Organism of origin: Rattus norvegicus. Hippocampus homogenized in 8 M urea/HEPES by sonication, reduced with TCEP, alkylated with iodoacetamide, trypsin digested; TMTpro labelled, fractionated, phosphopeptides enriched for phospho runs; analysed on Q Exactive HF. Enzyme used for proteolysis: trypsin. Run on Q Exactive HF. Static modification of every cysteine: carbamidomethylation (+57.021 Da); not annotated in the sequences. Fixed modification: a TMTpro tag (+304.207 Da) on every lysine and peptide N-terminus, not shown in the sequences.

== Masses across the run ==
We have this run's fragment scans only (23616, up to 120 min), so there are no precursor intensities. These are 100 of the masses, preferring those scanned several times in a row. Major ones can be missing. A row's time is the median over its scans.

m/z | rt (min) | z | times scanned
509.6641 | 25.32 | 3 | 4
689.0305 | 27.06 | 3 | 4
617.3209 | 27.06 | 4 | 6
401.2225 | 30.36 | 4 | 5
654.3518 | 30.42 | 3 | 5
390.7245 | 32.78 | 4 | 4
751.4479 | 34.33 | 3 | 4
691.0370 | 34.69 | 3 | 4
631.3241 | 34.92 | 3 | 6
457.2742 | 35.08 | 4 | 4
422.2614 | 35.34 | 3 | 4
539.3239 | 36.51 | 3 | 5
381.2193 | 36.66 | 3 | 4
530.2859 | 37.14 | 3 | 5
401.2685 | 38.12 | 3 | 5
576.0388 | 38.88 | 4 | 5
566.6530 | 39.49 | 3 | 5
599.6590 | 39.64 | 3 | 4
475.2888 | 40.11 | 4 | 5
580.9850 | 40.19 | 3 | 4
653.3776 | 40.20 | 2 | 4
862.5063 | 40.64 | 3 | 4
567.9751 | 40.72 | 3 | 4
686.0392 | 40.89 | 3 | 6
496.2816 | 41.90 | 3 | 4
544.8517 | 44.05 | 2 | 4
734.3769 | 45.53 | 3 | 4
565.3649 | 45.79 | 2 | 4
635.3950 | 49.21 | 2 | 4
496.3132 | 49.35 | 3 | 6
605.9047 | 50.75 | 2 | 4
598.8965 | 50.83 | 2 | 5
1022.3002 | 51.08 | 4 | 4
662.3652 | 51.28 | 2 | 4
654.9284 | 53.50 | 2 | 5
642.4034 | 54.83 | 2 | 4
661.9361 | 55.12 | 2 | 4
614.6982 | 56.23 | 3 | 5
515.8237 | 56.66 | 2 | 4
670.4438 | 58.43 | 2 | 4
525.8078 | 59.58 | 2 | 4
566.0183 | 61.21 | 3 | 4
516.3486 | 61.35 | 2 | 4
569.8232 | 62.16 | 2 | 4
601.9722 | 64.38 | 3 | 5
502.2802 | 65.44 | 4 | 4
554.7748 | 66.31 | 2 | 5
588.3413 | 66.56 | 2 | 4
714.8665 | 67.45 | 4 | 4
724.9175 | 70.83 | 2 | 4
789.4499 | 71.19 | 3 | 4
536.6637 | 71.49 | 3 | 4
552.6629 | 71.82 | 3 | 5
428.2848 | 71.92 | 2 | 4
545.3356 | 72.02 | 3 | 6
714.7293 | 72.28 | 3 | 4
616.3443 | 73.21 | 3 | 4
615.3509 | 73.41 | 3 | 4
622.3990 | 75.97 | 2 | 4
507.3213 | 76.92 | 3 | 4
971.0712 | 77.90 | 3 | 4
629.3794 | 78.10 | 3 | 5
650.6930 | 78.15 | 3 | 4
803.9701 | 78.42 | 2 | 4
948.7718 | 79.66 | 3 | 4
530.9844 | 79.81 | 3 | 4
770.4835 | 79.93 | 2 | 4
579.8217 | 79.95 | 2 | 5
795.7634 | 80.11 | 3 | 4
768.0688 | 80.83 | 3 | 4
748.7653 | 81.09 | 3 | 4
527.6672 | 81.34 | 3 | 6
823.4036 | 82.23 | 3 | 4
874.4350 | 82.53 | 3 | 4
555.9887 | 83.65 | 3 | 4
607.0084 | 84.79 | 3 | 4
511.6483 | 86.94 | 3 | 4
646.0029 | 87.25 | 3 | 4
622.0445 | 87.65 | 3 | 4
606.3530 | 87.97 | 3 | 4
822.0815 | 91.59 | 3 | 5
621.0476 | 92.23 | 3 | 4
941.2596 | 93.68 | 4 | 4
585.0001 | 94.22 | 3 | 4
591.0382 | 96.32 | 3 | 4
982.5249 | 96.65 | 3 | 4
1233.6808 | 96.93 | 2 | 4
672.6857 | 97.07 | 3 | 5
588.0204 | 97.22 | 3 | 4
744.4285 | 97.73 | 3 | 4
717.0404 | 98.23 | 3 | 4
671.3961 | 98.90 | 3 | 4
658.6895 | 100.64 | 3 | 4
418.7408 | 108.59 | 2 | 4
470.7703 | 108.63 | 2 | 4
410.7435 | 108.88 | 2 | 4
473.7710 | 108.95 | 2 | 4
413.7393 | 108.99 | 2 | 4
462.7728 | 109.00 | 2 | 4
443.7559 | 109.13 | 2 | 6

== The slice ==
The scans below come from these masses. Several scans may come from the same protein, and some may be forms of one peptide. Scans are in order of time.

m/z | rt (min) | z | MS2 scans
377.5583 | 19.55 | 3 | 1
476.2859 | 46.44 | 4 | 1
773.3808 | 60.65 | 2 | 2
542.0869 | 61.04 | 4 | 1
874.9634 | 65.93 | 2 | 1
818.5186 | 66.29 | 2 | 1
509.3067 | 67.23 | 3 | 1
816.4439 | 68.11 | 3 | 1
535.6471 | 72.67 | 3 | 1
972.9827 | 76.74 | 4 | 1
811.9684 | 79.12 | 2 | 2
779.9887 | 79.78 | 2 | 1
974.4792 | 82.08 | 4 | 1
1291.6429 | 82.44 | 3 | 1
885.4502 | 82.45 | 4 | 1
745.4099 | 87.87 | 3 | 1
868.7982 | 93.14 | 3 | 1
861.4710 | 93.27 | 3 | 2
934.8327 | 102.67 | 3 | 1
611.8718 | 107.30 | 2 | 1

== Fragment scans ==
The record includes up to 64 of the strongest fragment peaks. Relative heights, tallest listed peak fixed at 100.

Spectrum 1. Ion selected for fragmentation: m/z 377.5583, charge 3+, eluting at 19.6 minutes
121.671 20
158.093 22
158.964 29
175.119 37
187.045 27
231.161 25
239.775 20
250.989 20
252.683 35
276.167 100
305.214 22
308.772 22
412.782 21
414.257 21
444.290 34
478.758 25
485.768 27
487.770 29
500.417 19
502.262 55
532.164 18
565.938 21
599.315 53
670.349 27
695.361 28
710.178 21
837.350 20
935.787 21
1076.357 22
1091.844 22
ID: RAPPETR [very high]
From: Thiosulfate sulfurtransferase (Tst, P24329)
What each peak is: 158.093 (y_1-NH3); 175.119 (y_1); 231.161 (b_1 2+); 276.167 (y_2); 305.214 (cleaved tag); 502.262 (y_4); 599.315 (y_5); 670.349 (y_6)

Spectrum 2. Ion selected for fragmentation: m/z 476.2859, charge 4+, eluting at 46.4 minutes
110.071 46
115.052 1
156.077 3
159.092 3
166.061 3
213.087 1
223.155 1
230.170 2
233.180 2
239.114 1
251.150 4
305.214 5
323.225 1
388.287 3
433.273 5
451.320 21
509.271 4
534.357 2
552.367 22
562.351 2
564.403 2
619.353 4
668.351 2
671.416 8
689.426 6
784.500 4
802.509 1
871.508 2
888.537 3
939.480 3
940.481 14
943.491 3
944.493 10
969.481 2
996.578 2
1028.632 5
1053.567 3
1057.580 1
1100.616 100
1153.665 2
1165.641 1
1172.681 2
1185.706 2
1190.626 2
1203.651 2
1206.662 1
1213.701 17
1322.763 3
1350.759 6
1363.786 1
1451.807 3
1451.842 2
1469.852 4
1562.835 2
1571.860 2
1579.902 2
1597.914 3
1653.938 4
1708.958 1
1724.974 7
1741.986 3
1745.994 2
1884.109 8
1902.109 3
ID: QWLRPDIHTK [very high]
From: Zinc finger protein 483 (Zfp483, A6KDV6)
What each peak is: 110.071 (H immonium); 159.092 (W immonium); 213.087 (PD internal); 223.155 (IH-CO internal); 239.114 (HT internal); 251.150 (IH internal); 305.214 (cleaved tag); 433.273 (b_1); 451.320 (y_1); 534.357 (y_2-H2O); 552.367 (y_2); 619.353 (b_2); 671.416 (y_3-H2O); 689.426 (y_3); 784.500 (y_4-H2O); 802.509 (y_4); 871.508 (b_4-NH3); 888.537 (b_4); 996.578 (y_6-H2O); 1100.616 (b_6); 1153.665 (y_7-NH3); 1185.706 (a_7); 1213.701 (b_7); 1322.763 (a_8); 1350.759 (b_8); 1451.807 (b_9); 1451.842 (y_9-H2O); 1469.852 (y_9); 1902.109 (parent)

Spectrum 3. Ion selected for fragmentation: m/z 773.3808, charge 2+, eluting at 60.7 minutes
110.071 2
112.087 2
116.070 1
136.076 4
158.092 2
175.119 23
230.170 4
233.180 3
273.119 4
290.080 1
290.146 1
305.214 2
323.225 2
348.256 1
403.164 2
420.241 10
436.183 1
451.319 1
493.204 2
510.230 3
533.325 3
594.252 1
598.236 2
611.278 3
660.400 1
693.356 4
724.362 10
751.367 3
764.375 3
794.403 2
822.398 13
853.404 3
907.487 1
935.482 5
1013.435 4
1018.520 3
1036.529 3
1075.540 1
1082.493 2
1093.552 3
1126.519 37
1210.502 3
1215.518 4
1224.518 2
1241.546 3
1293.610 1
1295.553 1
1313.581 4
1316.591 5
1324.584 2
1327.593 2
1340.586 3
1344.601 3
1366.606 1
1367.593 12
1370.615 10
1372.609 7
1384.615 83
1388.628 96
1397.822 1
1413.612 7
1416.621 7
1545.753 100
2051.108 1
ID: DLCELTGYDR [very high]
From: Glycine cleavage system P protein (Gldc, A0A8I6AWV3)
What each peak is: 112.087 (R-NH3 immonium); 136.076 (Y immonium); 158.092 (y_1-NH3); 175.119 (y_1); 273.119 (y_2-NH3); 290.146 (y_2); 305.214 (cleaved tag); 403.164 (LCE internal); 420.241 (b_1); 436.183 (y_3-NH3); 493.204 (y_4-NH3); 510.230 (y_4); 533.325 (b_2); 594.252 (y_5-NH3); 611.278 (y_5); 693.356 (b_3); 724.362 (y_6); 764.375 (parent-H2O 2+); 794.403 (a_4); 822.398 (b_4); 853.404 (y_7); 907.487 (a_5); 935.482 (b_5); 1013.435 (y_8); 1018.520 (b_6-H2O); 1036.529 (b_6); 1075.540 (b_7-H2O); 1093.552 (b_7); 1126.519 (y_9); 1545.753 (parent)

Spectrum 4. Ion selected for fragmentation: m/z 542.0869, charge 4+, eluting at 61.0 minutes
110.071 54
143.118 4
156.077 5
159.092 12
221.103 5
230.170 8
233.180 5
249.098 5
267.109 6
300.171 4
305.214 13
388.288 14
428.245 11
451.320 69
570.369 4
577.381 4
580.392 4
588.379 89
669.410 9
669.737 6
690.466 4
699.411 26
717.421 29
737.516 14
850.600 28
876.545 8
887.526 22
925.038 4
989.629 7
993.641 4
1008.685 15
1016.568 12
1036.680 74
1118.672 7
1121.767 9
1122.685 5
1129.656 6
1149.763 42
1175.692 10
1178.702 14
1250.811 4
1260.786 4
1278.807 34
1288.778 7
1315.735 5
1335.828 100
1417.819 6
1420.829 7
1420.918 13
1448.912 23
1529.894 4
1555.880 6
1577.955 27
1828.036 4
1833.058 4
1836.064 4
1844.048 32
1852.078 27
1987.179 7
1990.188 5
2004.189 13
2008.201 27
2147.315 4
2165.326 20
ID: KLWIEGIEHK [very high]
From: Exocyst complex component 4 (Exoc4, Q62824)
What each peak is: 110.071 (H immonium); 159.092 (W immonium); 249.098 (EH-H2O internal); 267.109 (EH internal); 300.171 (LW internal); 305.214 (cleaved tag); 451.320 (y_1); 570.369 (y_2-H2O); 588.379 (y_2); 699.411 (y_3-H2O); 717.421 (y_3); 737.516 (b_1); 850.600 (b_2); 887.526 (y_5); 1008.685 (a_3); 1016.568 (y_6); 1036.680 (b_3); 1121.767 (a_4); 1129.656 (y_7); 1149.763 (b_4); 1250.811 (a_5); 1260.786 (b_5-H2O); 1278.807 (b_5); 1315.735 (y_8); 1335.828 (b_6); 1420.918 (a_7); 1448.912 (b_7); 1577.955 (b_8); 2165.326 (parent)

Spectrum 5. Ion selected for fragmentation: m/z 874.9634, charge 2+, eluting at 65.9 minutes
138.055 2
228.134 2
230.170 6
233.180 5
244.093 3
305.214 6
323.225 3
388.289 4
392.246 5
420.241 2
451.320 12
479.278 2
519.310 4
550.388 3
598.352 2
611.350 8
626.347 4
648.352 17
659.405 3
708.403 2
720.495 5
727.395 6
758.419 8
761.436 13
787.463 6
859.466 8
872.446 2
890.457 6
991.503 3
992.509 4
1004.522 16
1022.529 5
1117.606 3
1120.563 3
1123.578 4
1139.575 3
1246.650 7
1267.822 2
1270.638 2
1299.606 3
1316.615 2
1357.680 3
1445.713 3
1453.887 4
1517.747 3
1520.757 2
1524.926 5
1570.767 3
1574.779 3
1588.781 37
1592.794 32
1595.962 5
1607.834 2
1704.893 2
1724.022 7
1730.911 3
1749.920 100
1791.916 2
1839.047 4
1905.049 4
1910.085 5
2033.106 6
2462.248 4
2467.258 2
ID: SSFTYTFCK [very high]
From: IQ motif and SEC7 domain-containing protein 3 (Iqsec3, Q76M68)
What each peak is: 305.214 (cleaved tag); 392.246 (b_1); 451.320 (y_1); 479.278 (b_2); 598.352 (a_3); 611.350 (y_2); 626.347 (b_3); 727.395 (b_4); 758.419 (y_3); 859.466 (y_4); 872.446 (b_5-H2O); 890.457 (b_5); 991.503 (b_6); 992.509 (b_6 M+1); 1004.522 (y_5-H2O); 1022.529 (y_5); 1120.563 (b_7-H2O); 1123.578 (y_6); 1270.638 (y_7); 1357.680 (y_8)

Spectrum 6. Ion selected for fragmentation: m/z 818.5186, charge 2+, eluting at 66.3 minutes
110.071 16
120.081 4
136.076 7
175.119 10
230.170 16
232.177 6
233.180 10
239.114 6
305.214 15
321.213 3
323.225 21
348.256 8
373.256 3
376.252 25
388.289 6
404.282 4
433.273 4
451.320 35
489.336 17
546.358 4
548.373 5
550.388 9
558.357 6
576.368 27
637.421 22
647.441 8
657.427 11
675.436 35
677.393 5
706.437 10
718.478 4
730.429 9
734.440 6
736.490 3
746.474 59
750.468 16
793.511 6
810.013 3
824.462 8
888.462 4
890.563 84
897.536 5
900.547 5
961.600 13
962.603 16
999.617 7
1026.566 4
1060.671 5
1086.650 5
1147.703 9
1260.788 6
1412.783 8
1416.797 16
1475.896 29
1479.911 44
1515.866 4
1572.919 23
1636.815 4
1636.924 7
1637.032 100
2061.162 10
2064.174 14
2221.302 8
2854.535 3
ID: ALSVAPGVSVK [very high]
From: WD repeat domain 17 (Wdr17, A0A8I6A820)
What each peak is: 305.214 (cleaved tag); 348.256 (a_1); 376.252 (b_1); 451.320 (y_1); 489.336 (b_2); 548.373 (a_3); 550.388 (y_2); 558.357 (b_3-H2O); 576.368 (b_3); 637.421 (y_3); 647.441 (a_4); 657.427 (b_4-H2O); 675.436 (b_4); 718.478 (y_4-H2O); 736.490 (y_4); 746.474 (b_5); 793.511 (y_5); 890.563 (y_6); 900.547 (b_7); 961.600 (y_7); 999.617 (b_8); 1060.671 (y_8); 1086.650 (b_9); 1147.703 (y_9); 1260.788 (y_10)

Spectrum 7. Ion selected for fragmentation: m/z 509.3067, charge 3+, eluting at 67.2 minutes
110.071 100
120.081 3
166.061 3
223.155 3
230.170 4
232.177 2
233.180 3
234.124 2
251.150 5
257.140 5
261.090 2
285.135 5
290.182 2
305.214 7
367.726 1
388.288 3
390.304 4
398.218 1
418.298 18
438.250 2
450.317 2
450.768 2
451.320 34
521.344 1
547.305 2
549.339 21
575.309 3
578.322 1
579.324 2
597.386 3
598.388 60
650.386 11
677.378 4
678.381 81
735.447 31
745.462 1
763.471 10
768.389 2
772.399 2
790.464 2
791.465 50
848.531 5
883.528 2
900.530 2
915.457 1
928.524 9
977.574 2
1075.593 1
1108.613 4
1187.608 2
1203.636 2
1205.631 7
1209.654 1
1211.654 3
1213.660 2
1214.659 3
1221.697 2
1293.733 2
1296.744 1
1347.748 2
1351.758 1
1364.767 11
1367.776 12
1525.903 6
ID: LMELHFK [very high]
From: Beta-catenin-like protein 1 (Ctnnbl1, Q4V8K2)
What each peak is: 110.071 (H immonium); 120.081 (F immonium); 223.155 (LH-CO internal); 251.150 (LH internal); 257.140 (HF-CO internal); 261.090 (ME internal); 285.135 (HF internal); 305.214 (cleaved tag); 390.304 (a_1); 398.218 (LHF internal); 418.298 (b_1); 451.320 (y_1); 521.344 (a_2); 549.339 (b_2); 598.388 (y_2); 650.386 (a_3); 678.381 (b_3); 735.447 (y_3); 763.471 (a_4); 791.465 (b_4); 848.531 (y_4); 900.530 (a_5); 928.524 (b_5); 977.574 (y_5); 1075.593 (b_6); 1108.613 (y_6); 1525.903 (parent)

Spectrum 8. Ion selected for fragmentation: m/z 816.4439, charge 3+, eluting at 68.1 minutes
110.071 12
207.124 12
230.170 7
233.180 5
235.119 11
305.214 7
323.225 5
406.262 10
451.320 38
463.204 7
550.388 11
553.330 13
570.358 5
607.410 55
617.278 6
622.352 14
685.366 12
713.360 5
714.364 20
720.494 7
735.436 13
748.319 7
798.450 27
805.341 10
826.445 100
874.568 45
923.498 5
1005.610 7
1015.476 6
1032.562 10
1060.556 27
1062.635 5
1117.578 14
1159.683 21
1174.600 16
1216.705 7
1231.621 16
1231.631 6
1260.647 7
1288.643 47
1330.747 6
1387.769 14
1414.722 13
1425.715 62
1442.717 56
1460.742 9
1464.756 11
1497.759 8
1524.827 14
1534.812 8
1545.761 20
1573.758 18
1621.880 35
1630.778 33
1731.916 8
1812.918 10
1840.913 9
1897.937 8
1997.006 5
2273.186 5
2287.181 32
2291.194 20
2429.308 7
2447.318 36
ID: TFCIPHGGGGPGMGPIGVK [very high]
From: Glycine cleavage system P protein (Gldc, A0A8I6AWV3)
What each peak is: 110.071 (H immonium); 207.124 (PH-CO internal); 235.119 (PH internal); 305.214 (cleaved tag); 406.262 (b_1); 451.320 (y_1); 463.204 (PHGGGG internal); 550.388 (y_2); 553.330 (b_2); 607.410 (y_3); 685.366 (a_3); 713.360 (b_3); 720.494 (y_4); 798.450 (a_4); 826.445 (b_4); 874.568 (y_6); 923.498 (b_5); 1005.610 (y_7); 1032.562 (a_6); 1060.556 (b_6); 1062.635 (y_8); 1117.578 (b_7); 1159.683 (y_9); 1174.600 (b_8); 1216.705 (y_10); 1231.621 (b_9); 1260.647 (a_10); 1288.643 (b_10); 1330.747 (y_12); 1387.769 (y_13); 1414.722 (a_12); 1442.717 (b_12); 1524.827 (y_14); 1545.761 (a_13); 1573.758 (b_13); 1621.880 (y_15); 1630.778 (b_14); 1812.918 (a_16); 1840.913 (b_16); 1897.937 (b_17); 1997.006 (b_18); 2447.318 (parent)

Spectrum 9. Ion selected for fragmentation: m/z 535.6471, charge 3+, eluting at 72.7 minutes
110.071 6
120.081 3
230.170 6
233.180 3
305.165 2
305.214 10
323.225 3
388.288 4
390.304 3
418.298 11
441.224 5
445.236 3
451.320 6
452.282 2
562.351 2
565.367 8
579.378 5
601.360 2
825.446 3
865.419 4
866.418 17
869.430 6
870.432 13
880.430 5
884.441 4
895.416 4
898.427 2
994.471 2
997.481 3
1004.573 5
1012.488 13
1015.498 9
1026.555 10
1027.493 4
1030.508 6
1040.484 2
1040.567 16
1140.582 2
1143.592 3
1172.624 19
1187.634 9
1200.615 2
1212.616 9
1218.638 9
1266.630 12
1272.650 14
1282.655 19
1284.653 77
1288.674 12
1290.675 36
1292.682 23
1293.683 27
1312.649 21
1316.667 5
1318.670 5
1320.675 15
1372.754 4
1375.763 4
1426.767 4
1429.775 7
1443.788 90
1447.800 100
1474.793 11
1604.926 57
ID: LFPGGLDQK with a sodium ion in place of a proton (+21.982 Da); the site is not settled [low]
From: Calreticulin (Calr, P18418), if the peptide is right
What each peak is: 120.081 (F immonium); 305.214 (cleaved tag); 390.304 (a_1); 418.298 (b_1); 451.320 (y_1); 562.351 (y_2-NH3); 565.367 (b_2); 579.378 (y_2); 1026.555 (b_7); 1040.567 (y_7); 1187.634 (y_8); 1604.926 (parent)

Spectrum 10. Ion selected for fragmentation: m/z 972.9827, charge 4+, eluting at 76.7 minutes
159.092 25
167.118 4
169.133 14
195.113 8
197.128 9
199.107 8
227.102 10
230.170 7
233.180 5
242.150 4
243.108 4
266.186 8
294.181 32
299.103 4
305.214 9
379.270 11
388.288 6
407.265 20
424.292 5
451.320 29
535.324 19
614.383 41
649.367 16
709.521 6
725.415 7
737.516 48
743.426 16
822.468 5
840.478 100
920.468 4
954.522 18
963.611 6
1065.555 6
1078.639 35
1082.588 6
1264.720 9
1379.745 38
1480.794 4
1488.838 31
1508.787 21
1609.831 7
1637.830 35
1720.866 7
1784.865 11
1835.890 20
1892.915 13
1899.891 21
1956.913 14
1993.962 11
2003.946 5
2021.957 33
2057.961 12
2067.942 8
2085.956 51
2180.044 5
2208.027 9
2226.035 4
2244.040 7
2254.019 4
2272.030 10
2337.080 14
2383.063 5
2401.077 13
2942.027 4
ID: KPEDWDEEM(+15.99)DGEWEPPVIQNPEYK [very high]
From: Calreticulin (Calr, P18418)
What each peak is: 159.092 (W immonium); 167.118 (PP-CO internal); 169.133 (PV-CO internal); 195.113 (PP internal); 197.128 (PV internal); 199.107 (PE-CO internal); 227.102 (PE internal); 242.150 (IQ internal); 243.108 (QN internal); 294.181 (PPV internal); 305.214 (cleaved tag); 407.265 (PPVI internal); 451.320 (y_1); 535.324 (PPVIQ internal); 614.383 (y_2); 649.367 (PPVIQN internal); 709.521 (a_1); 725.415 (y_3-H2O); 737.516 (b_1); 743.426 (y_3); 822.468 (y_4-H2O); 840.478 (y_4); 954.522 (y_5); 963.611 (b_3); 1065.555 (y_6-NH3); 1078.639 (b_4); 1082.588 (y_6); 1264.720 (b_5); 1379.745 (b_6); 1480.794 (a_7); 1488.838 (y_10); 1508.787 (b_7); 1609.831 (a_8); 1637.830 (b_8); 1720.866 (b_9-CH4SO); 1784.865 (b_9); 1835.890 (b_10-CH4SO); 1892.915 (b_11-CH4SO); 1899.891 (b_10); 1956.913 (b_11); 2021.957 (b_12-CH4SO); 2057.961 (a_12); 2067.942 (b_12-H2O); 2085.956 (b_12); 2208.027 (b_13-CH4SO); 2244.040 (a_13); 2254.019 (b_13-H2O); 2272.030 (b_13); 2337.080 (b_14-CH4SO); 2383.063 (b_14-H2O); 2401.077 (b_14)

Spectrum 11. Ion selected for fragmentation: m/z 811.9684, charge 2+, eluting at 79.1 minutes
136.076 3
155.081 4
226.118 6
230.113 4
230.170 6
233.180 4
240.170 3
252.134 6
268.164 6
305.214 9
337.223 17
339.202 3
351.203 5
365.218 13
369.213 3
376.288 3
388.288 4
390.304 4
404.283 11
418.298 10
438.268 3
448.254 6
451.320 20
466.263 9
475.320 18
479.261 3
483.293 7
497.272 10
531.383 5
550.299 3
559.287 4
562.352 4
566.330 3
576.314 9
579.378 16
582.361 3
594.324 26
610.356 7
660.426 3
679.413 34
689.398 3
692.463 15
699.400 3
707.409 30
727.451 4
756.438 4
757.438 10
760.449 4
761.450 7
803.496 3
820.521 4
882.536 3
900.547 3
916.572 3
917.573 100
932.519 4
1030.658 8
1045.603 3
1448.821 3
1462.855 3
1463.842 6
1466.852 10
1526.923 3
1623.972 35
ID: unknown

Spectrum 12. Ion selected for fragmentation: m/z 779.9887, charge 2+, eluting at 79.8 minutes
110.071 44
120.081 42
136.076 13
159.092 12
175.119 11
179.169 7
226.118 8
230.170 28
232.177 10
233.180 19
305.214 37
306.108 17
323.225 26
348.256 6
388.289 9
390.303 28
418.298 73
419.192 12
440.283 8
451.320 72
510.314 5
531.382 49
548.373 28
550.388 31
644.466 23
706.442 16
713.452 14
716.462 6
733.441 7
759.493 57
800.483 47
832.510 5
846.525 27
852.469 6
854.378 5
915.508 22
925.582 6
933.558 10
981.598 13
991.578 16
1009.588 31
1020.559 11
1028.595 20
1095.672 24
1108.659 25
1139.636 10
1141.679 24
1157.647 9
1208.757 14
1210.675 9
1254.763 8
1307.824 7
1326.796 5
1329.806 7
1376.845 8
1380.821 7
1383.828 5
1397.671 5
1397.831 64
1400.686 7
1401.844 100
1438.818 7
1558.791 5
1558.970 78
ID: LLLDSYVK [very high]
From: non-specific serine/threonine protein kinase (Pak6, A0ABK0LCF1)
What each peak is: 136.076 (Y immonium); 305.214 (cleaved tag); 390.303 (a_1); 418.298 (b_1); 451.320 (y_1); 531.382 (b_2); 550.388 (y_2); 644.466 (b_3); 713.452 (y_3); 759.493 (b_4); 800.483 (y_4); 846.525 (b_5); 915.508 (y_5); 981.598 (a_6); 991.578 (b_6-H2O); 1009.588 (b_6); 1028.595 (y_6); 1108.659 (b_7); 1141.679 (y_7); 1558.970 (parent)
Likely co-fragmented peptide: ILSDVTHSAVFGVPASK, charge 3, m/z 779.45; its peaks: 706.442 (y_4); 733.441 (b_4); 832.510 (b_5); 933.558 (b_6); 1157.647 (b_8)

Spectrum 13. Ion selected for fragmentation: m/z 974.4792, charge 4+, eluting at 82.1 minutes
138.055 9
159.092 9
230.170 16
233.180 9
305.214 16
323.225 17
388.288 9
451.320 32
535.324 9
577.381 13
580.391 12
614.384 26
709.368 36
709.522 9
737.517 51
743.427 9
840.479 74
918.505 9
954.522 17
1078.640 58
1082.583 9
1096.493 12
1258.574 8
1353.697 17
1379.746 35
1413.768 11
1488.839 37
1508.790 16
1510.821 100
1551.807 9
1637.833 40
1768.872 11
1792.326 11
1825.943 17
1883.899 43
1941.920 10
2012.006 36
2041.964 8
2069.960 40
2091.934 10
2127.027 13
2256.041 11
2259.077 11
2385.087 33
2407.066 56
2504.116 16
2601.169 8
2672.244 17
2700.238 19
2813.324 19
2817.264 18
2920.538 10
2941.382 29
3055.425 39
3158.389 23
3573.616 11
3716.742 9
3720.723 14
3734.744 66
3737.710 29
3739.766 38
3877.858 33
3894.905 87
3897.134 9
Against scan 10, this peptide measures about 5.99 Da heavier. The peaks in common include that scan's b_8, y_1, y_2, y_3, y_4, y_5, y_6 and y_10. Moved by the same mass: that scan's b_14 to 2407.066.
ID: KPEDWDEEMDGEWEPPVIQNPEYK + a sodium ion in place of a proton (+21.982 Da) (site open) [high]
From: Calreticulin (Calr, P18418)
What each peak is: 159.092 (W immonium); 305.214 (cleaved tag); 451.320 (y_1); 535.324 (PPVIQ internal); 614.384 (y_2); 709.522 (a_1); 737.517 (b_1); 743.427 (y_3); 840.479 (y_4); 954.522 (y_5); 1078.640 (b_4); 1082.583 (y_6); 1258.574 (y_18 2+); 1379.746 (b_6); 1488.839 (y_10); 1508.790 (b_7); 1637.833 (b_8); 1768.872 (b_9); 1825.943 (y_12); 1883.899 (b_10); 2012.006 (y_14); 2041.964 (a_12); 2069.960 (b_12); 2127.027 (y_15); 2256.041 (b_13); 2407.066 (b_14); 2504.116 (b_15); 2601.169 (b_16); 2672.244 (a_17); 2700.238 (b_17); 2813.324 (b_18); 2817.264 (y_20); 2941.382 (b_19); 3055.425 (b_20); 3158.389 (y_23); 3894.905 (parent)

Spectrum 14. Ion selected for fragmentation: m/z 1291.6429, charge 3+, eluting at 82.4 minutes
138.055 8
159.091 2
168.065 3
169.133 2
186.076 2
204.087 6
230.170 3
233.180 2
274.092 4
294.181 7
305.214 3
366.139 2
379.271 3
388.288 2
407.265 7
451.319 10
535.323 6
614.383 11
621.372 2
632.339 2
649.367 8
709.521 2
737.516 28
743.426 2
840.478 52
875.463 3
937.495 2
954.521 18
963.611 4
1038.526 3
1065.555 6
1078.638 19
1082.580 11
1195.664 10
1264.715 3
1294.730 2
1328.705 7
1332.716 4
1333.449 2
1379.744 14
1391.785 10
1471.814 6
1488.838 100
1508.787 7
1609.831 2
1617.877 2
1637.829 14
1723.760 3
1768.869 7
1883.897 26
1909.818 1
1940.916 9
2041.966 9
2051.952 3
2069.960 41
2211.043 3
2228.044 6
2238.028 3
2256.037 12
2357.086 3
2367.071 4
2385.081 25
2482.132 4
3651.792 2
Against scan 10, the neutral mass is about 15.99 Da lighter. Shared peaks include that scan's b_8, y_1, y_2, y_3, y_4, y_5, y_6 and y_10. Moved by the same mass: scan 10's b_9 to 1768.869, b_10 to 1883.897, b_11 to 1940.916, b_12 to 2069.960, b_13 to 2256.037.
ID: KPEDWDEEMDGEWEPPVIQNPEYK [very high]
From: Calreticulin (Calr, P18418)
What each peak is: 159.091 (W immonium); 294.181 (PPV internal); 305.214 (cleaved tag); 407.265 (PPVI internal); 451.319 (y_1); 535.323 (PPVIQ internal); 614.383 (y_2); 649.367 (PPVIQN internal); 709.521 (a_1); 737.516 (b_1); 743.426 (y_3); 840.478 (y_4); 937.495 (y_5-NH3); 954.521 (y_5); 963.611 (b_3); 1065.555 (y_6-NH3); 1078.638 (b_4); 1082.580 (y_6); 1195.664 (y_7); 1264.715 (b_5); 1294.730 (y_8); 1379.744 (b_6); 1391.785 (y_9); 1471.814 (y_10-NH3); 1488.838 (y_10); 1508.787 (b_7); 1609.831 (a_8); 1617.877 (y_11); 1637.829 (b_8); 1768.869 (b_9); 1883.897 (b_10); 1940.916 (b_11); 2041.966 (a_12); 2051.952 (b_12-H2O); 2069.960 (b_12); 2228.044 (a_13); 2238.028 (b_13-H2O); 2256.037 (b_13); 2357.086 (a_14); 2367.071 (b_14-H2O); 2385.081 (b_14); 2482.132 (b_15)

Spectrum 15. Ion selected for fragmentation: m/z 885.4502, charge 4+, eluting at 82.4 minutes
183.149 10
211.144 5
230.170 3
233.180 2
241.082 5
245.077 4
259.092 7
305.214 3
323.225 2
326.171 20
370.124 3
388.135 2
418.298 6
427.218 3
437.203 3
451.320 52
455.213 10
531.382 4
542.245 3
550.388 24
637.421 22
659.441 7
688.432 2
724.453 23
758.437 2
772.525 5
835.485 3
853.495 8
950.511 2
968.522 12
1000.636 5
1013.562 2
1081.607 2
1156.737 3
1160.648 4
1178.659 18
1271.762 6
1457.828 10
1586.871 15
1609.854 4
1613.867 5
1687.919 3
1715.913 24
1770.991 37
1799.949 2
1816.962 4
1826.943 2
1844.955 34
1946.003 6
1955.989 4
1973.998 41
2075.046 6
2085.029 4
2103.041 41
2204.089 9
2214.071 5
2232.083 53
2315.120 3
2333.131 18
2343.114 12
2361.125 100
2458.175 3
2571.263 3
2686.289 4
ID: LLQIIDRDGEEEEEEEEPLDESSVK [very high]
From: Beta-catenin-like protein 1 (Ctnnbl1, Q4V8K2)
What each peak is: 183.149 (PL-CO internal); 211.144 (PL internal); 241.082 (EE-H2O internal); 245.077 (DE internal); 259.092 (EE internal); 305.214 (cleaved tag); 326.171 (PLD internal); 370.124 (EEE-H2O internal); 388.135 (EEE internal); 418.298 (b_1); 451.320 (y_1); 455.213 (EPLD internal); 531.382 (b_2); 542.245 (PLDES internal); 550.388 (y_2); 637.421 (y_3); 659.441 (b_3); 724.453 (y_4); 772.525 (b_4); 835.485 (y_5-H2O); 853.495 (y_5); 950.511 (y_6-H2O); 968.522 (y_6); 1000.636 (b_6); 1081.607 (y_7); 1156.737 (b_7); 1160.648 (y_8-H2O); 1178.659 (y_8); 1271.762 (b_8); 1457.828 (b_10); 1586.871 (b_11); 1687.919 (a_12); 1715.913 (b_12); 1816.962 (a_13); 1826.943 (b_13-H2O); 1844.955 (b_13); 1946.003 (a_14); 1955.989 (b_14-H2O); 1973.998 (b_14); 2075.046 (a_15); 2085.029 (b_15-H2O); 2103.041 (b_15); 2204.089 (a_16); 2214.071 (b_16-H2O); 2232.083 (b_16); 2333.131 (a_17); 2343.114 (b_17-H2O); 2361.125 (b_17); 2458.175 (b_18); 2571.263 (b_19); 2686.289 (b_20)

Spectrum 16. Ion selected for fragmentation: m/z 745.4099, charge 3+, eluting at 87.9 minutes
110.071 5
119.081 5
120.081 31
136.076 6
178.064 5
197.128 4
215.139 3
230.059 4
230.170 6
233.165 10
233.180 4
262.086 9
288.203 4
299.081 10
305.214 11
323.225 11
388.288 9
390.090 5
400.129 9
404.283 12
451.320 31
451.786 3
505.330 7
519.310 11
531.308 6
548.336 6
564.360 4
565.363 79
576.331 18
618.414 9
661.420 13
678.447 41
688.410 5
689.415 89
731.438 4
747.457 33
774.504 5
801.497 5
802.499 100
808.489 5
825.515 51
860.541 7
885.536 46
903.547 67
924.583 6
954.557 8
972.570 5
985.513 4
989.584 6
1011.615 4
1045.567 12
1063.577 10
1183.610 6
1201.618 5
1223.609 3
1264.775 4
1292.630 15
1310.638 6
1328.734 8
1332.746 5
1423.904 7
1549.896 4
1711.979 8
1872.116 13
ID: VDGLLTCCSVFINK [very high]
From: N(G),N(G)-dimethylarginine dimethylaminohydrolase 1 (Ddah1, O08557)
What each peak is: 120.081 (F immonium); 197.128 (LT-H2O internal); 215.139 (LT internal); 262.086 (TC internal); 305.214 (cleaved tag); 404.283 (b_1); 451.320 (y_1); 519.310 (b_2); 548.336 (a_3); 565.363 (y_2); 576.331 (b_3); 661.420 (y_3-NH3); 678.447 (y_3); 689.415 (b_4); 774.504 (a_5); 802.499 (b_5); 808.489 (y_4-NH3); 825.515 (y_4); 885.536 (b_6-H2O); 903.547 (b_6); 924.583 (y_5); 1011.615 (y_6); 1045.567 (b_7-H2O); 1063.577 (b_7); 1223.609 (b_8); 1292.630 (b_9-H2O); 1310.638 (b_9)

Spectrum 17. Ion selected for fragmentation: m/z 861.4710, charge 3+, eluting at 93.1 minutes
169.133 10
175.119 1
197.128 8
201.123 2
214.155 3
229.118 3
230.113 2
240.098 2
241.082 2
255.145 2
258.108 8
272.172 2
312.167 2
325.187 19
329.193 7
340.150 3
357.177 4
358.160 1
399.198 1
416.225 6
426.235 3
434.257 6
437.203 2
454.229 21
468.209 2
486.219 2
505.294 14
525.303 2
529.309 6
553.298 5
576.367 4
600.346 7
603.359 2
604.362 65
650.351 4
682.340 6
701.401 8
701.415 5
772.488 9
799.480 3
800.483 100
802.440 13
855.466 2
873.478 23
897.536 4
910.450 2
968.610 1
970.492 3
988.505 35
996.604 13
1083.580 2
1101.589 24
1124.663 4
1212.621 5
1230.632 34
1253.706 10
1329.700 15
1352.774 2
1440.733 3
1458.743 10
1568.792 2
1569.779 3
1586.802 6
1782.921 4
ID: EAVPVPVQEVEIDATTALSGPR [very high]
From: NudC domain containing 3 (Nudcd3, A0A8I6A4I4)
What each peak is: 169.133 (VP-CO internal); 175.119 (y_1); 197.128 (VP internal); 201.123 (LS internal); 229.118 (EV internal); 230.113 (QE-CO internal); 240.098 (QE-H2O internal); 255.145 (y_2-NH3); 258.108 (QE internal); 272.172 (y_2); 312.167 (y_3-NH3); 325.187 (PVQ internal); 329.193 (y_3); 340.150 (EVE-H2O internal); 357.177 (VQE internal); 358.160 (EVE internal); 399.198 (y_4-NH3); 416.225 (y_4); 434.257 (b_1); 454.229 (PVQE internal); 486.219 (QEVE internal); 505.294 (b_2); 529.309 (y_5); 553.298 (PVQEV internal); 576.367 (a_3); 600.346 (y_6); 604.362 (b_3); 650.351 (PVPVQE internal); 682.340 (PVQEVE internal); 701.415 (b_4); 772.488 (a_5); 800.483 (b_5); 802.440 (y_8); 855.466 (parent-H2O 3+); 873.478 (y_9); 897.536 (b_6); 968.610 (a_7); 970.492 (y_10-H2O); 988.505 (y_10); 996.604 (b_7); 1083.580 (y_11-H2O); 1101.589 (y_11); 1124.663 (b_8); 1212.621 (y_12-H2O); 1230.632 (y_12); 1253.706 (b_9); 1329.700 (y_13); 1352.774 (b_10); 1440.733 (y_14-H2O); 1458.743 (y_14); 1568.792 (y_15-H2O); 1569.779 (y_15-NH3); 1586.802 (y_15); 1782.921 (y_17)

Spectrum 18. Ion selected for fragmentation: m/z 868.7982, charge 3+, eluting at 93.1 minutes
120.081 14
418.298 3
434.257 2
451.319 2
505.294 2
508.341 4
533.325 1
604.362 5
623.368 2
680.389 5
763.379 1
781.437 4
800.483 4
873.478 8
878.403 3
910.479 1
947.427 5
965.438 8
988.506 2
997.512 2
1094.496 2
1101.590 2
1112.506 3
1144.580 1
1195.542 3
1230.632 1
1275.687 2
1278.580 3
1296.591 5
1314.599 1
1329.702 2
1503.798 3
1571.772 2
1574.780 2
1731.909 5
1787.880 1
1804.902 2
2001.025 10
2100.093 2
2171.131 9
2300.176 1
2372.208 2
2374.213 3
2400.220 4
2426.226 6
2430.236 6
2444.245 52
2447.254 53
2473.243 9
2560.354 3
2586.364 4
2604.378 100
ID: EAVPVPVQEVEIDATTALSGPR, carrying a sodium ion in place of a proton (+21.982 Da) at an undetermined site [low]
From: NudC domain containing 3 (Nudcd3, A0A8I6A4I4), if the peptide is right
What each peak is: 434.257 (b_1); 505.294 (b_2); 604.362 (b_3); 800.483 (b_5); 873.478 (y_9); 988.506 (y_10); 1101.590 (y_11); 1230.632 (y_12); 1275.687 (b_9); 1329.702 (y_13); 1503.798 (b_11); 1731.909 (b_13); 1787.880 (y_17-NH3); 1804.902 (y_17); 2001.025 (y_19); 2100.093 (y_20); 2171.131 (y_21); 2604.378 (parent)

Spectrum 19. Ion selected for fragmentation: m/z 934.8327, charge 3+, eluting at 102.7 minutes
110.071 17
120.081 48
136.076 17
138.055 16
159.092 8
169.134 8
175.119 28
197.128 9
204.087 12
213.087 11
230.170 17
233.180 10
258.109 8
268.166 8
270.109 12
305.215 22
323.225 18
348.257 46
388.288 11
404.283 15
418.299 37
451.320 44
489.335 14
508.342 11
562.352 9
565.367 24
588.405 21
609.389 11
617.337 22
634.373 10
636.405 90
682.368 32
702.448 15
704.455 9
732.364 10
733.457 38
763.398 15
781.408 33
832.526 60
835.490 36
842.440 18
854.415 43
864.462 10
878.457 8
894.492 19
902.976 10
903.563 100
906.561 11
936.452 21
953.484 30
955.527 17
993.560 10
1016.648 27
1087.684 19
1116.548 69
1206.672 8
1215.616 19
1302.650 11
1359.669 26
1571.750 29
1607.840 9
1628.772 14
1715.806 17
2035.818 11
ID: LFAPVALASGPDGSVYVGDFNFVR [very high]
From: a variant or close relative of Teneurin transmembrane protein 4 (Tenm4, A0ABK0LJN5)
What each peak is: 120.081 (F immonium); 136.076 (Y immonium); 169.134 (PV-CO internal); 175.119 (y_1); 197.128 (PV internal); 213.087 (PD internal); 268.166 (APV internal); 270.109 (GPD internal); 305.215 (cleaved tag); 418.299 (b_1); 565.367 (b_2); 636.405 (b_3); 682.368 (y_5); 733.457 (b_4); 832.526 (b_5); 854.415 (y_7); 903.563 (b_6); 936.452 (y_8-NH3); 953.484 (y_8); 1016.648 (b_7); 1087.684 (b_8); 1116.548 (y_9); 1215.616 (y_10); 1302.650 (y_11); 1359.669 (y_12); 1571.750 (y_14); 1628.772 (y_15); 1715.806 (y_16)

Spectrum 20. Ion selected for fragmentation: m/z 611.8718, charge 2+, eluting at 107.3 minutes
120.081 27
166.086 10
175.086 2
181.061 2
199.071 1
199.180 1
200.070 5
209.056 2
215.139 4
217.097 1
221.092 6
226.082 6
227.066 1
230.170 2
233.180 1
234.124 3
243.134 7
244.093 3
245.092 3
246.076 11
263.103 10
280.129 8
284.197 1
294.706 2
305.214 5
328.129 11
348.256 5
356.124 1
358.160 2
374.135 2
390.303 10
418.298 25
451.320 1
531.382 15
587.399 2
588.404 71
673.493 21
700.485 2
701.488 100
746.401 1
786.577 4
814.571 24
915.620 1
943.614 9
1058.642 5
ID: ILGLLENF [very high]
From: Beta-catenin-like protein 1 (Ctnnbl1, Q4V8K2)
What each peak is: 120.081 (F immonium); 166.086 (y_1); 215.139 (LE-CO internal); 226.082 (EN-H2O internal); 243.134 (LE internal); 244.093 (EN internal); 263.103 (y_2-NH3); 280.129 (y_2); 284.197 (LGL internal); 305.214 (cleaved tag); 390.303 (a_1); 418.298 (b_1); 531.382 (b_2); 588.404 (b_3); 673.493 (a_4); 701.488 (b_4); 786.577 (a_5); 814.571 (b_5); 915.620 (a_6); 943.614 (b_6)

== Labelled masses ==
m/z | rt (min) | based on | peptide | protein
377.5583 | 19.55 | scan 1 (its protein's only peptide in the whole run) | RAPPETR | Tst (rests on one peptide)
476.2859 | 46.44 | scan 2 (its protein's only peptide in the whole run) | QWLRPDIHTK | Zfp483 (rests on one peptide)
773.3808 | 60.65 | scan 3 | DLCELTGYDR | Gldc
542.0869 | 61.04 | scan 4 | KLWIEGIEHK | Exoc4
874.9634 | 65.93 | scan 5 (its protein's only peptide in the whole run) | SSFTYTFCK | Iqsec3 (rests on one peptide)
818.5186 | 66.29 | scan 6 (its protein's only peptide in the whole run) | ALSVAPGVSVK | Wdr17 (rests on one peptide)
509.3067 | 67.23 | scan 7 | LMELHFK | Ctnnbl1
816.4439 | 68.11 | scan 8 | TFCIPHGGGGPGMGPIGVK | Gldc
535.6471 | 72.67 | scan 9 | LFPGGLDQK, carrying a sodium ion in place of a proton (+21.982 Da) at an undetermined site (only a guess) | Calr, if the peptide is right
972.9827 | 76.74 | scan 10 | KPEDWDEEM(+15.99)DGEWEPPVIQNPEYK | Calr
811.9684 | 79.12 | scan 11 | unassigned | -
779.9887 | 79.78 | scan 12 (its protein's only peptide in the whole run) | LLLDSYVK | Pak6 (rests on one peptide)
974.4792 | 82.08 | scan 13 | KPEDWDEEMDGEWEPPVIQNPEYK plus a sodium ion in place of a proton (+21.982 Da), site not determined | Calr
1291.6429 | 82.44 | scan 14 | KPEDWDEEMDGEWEPPVIQNPEYK | Calr
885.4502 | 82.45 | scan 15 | LLQIIDRDGEEEEEEEEPLDESSVK | Ctnnbl1
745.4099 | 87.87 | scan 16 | VDGLLTCCSVFINK | Ddah1
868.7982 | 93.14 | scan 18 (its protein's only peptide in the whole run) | EAVPVPVQEVEIDATTALSGPR, carrying a sodium ion in place of a proton (+21.982 Da) at an undetermined site (only a guess) | Nudcd3, if the peptide is right (rests on one peptide)
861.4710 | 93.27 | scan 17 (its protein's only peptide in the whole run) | EAVPVPVQEVEIDATTALSGPR | Nudcd3 (rests on one peptide)
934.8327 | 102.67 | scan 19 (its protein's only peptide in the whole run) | LFAPVALASGPDGSVYVGDFNFVR | a variant or close relative of Tenm4 (rests on one peptide)
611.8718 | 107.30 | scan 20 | ILGLLENF | Ctnnbl1

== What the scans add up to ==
- Scans 3 and 8: 2 peptides of Glycine cleavage system P protein (Gldc, A0A8I6AWV3). These scans cover residues 593-602 and 747-765 of its 1012 residues.
- Scans 7, 15 and 20: 3 peptides of Beta-catenin-like protein 1 (Ctnnbl1, Q4V8K2). These scans cover residues 59-83, 441-447 and 556-563 of its 563 residues.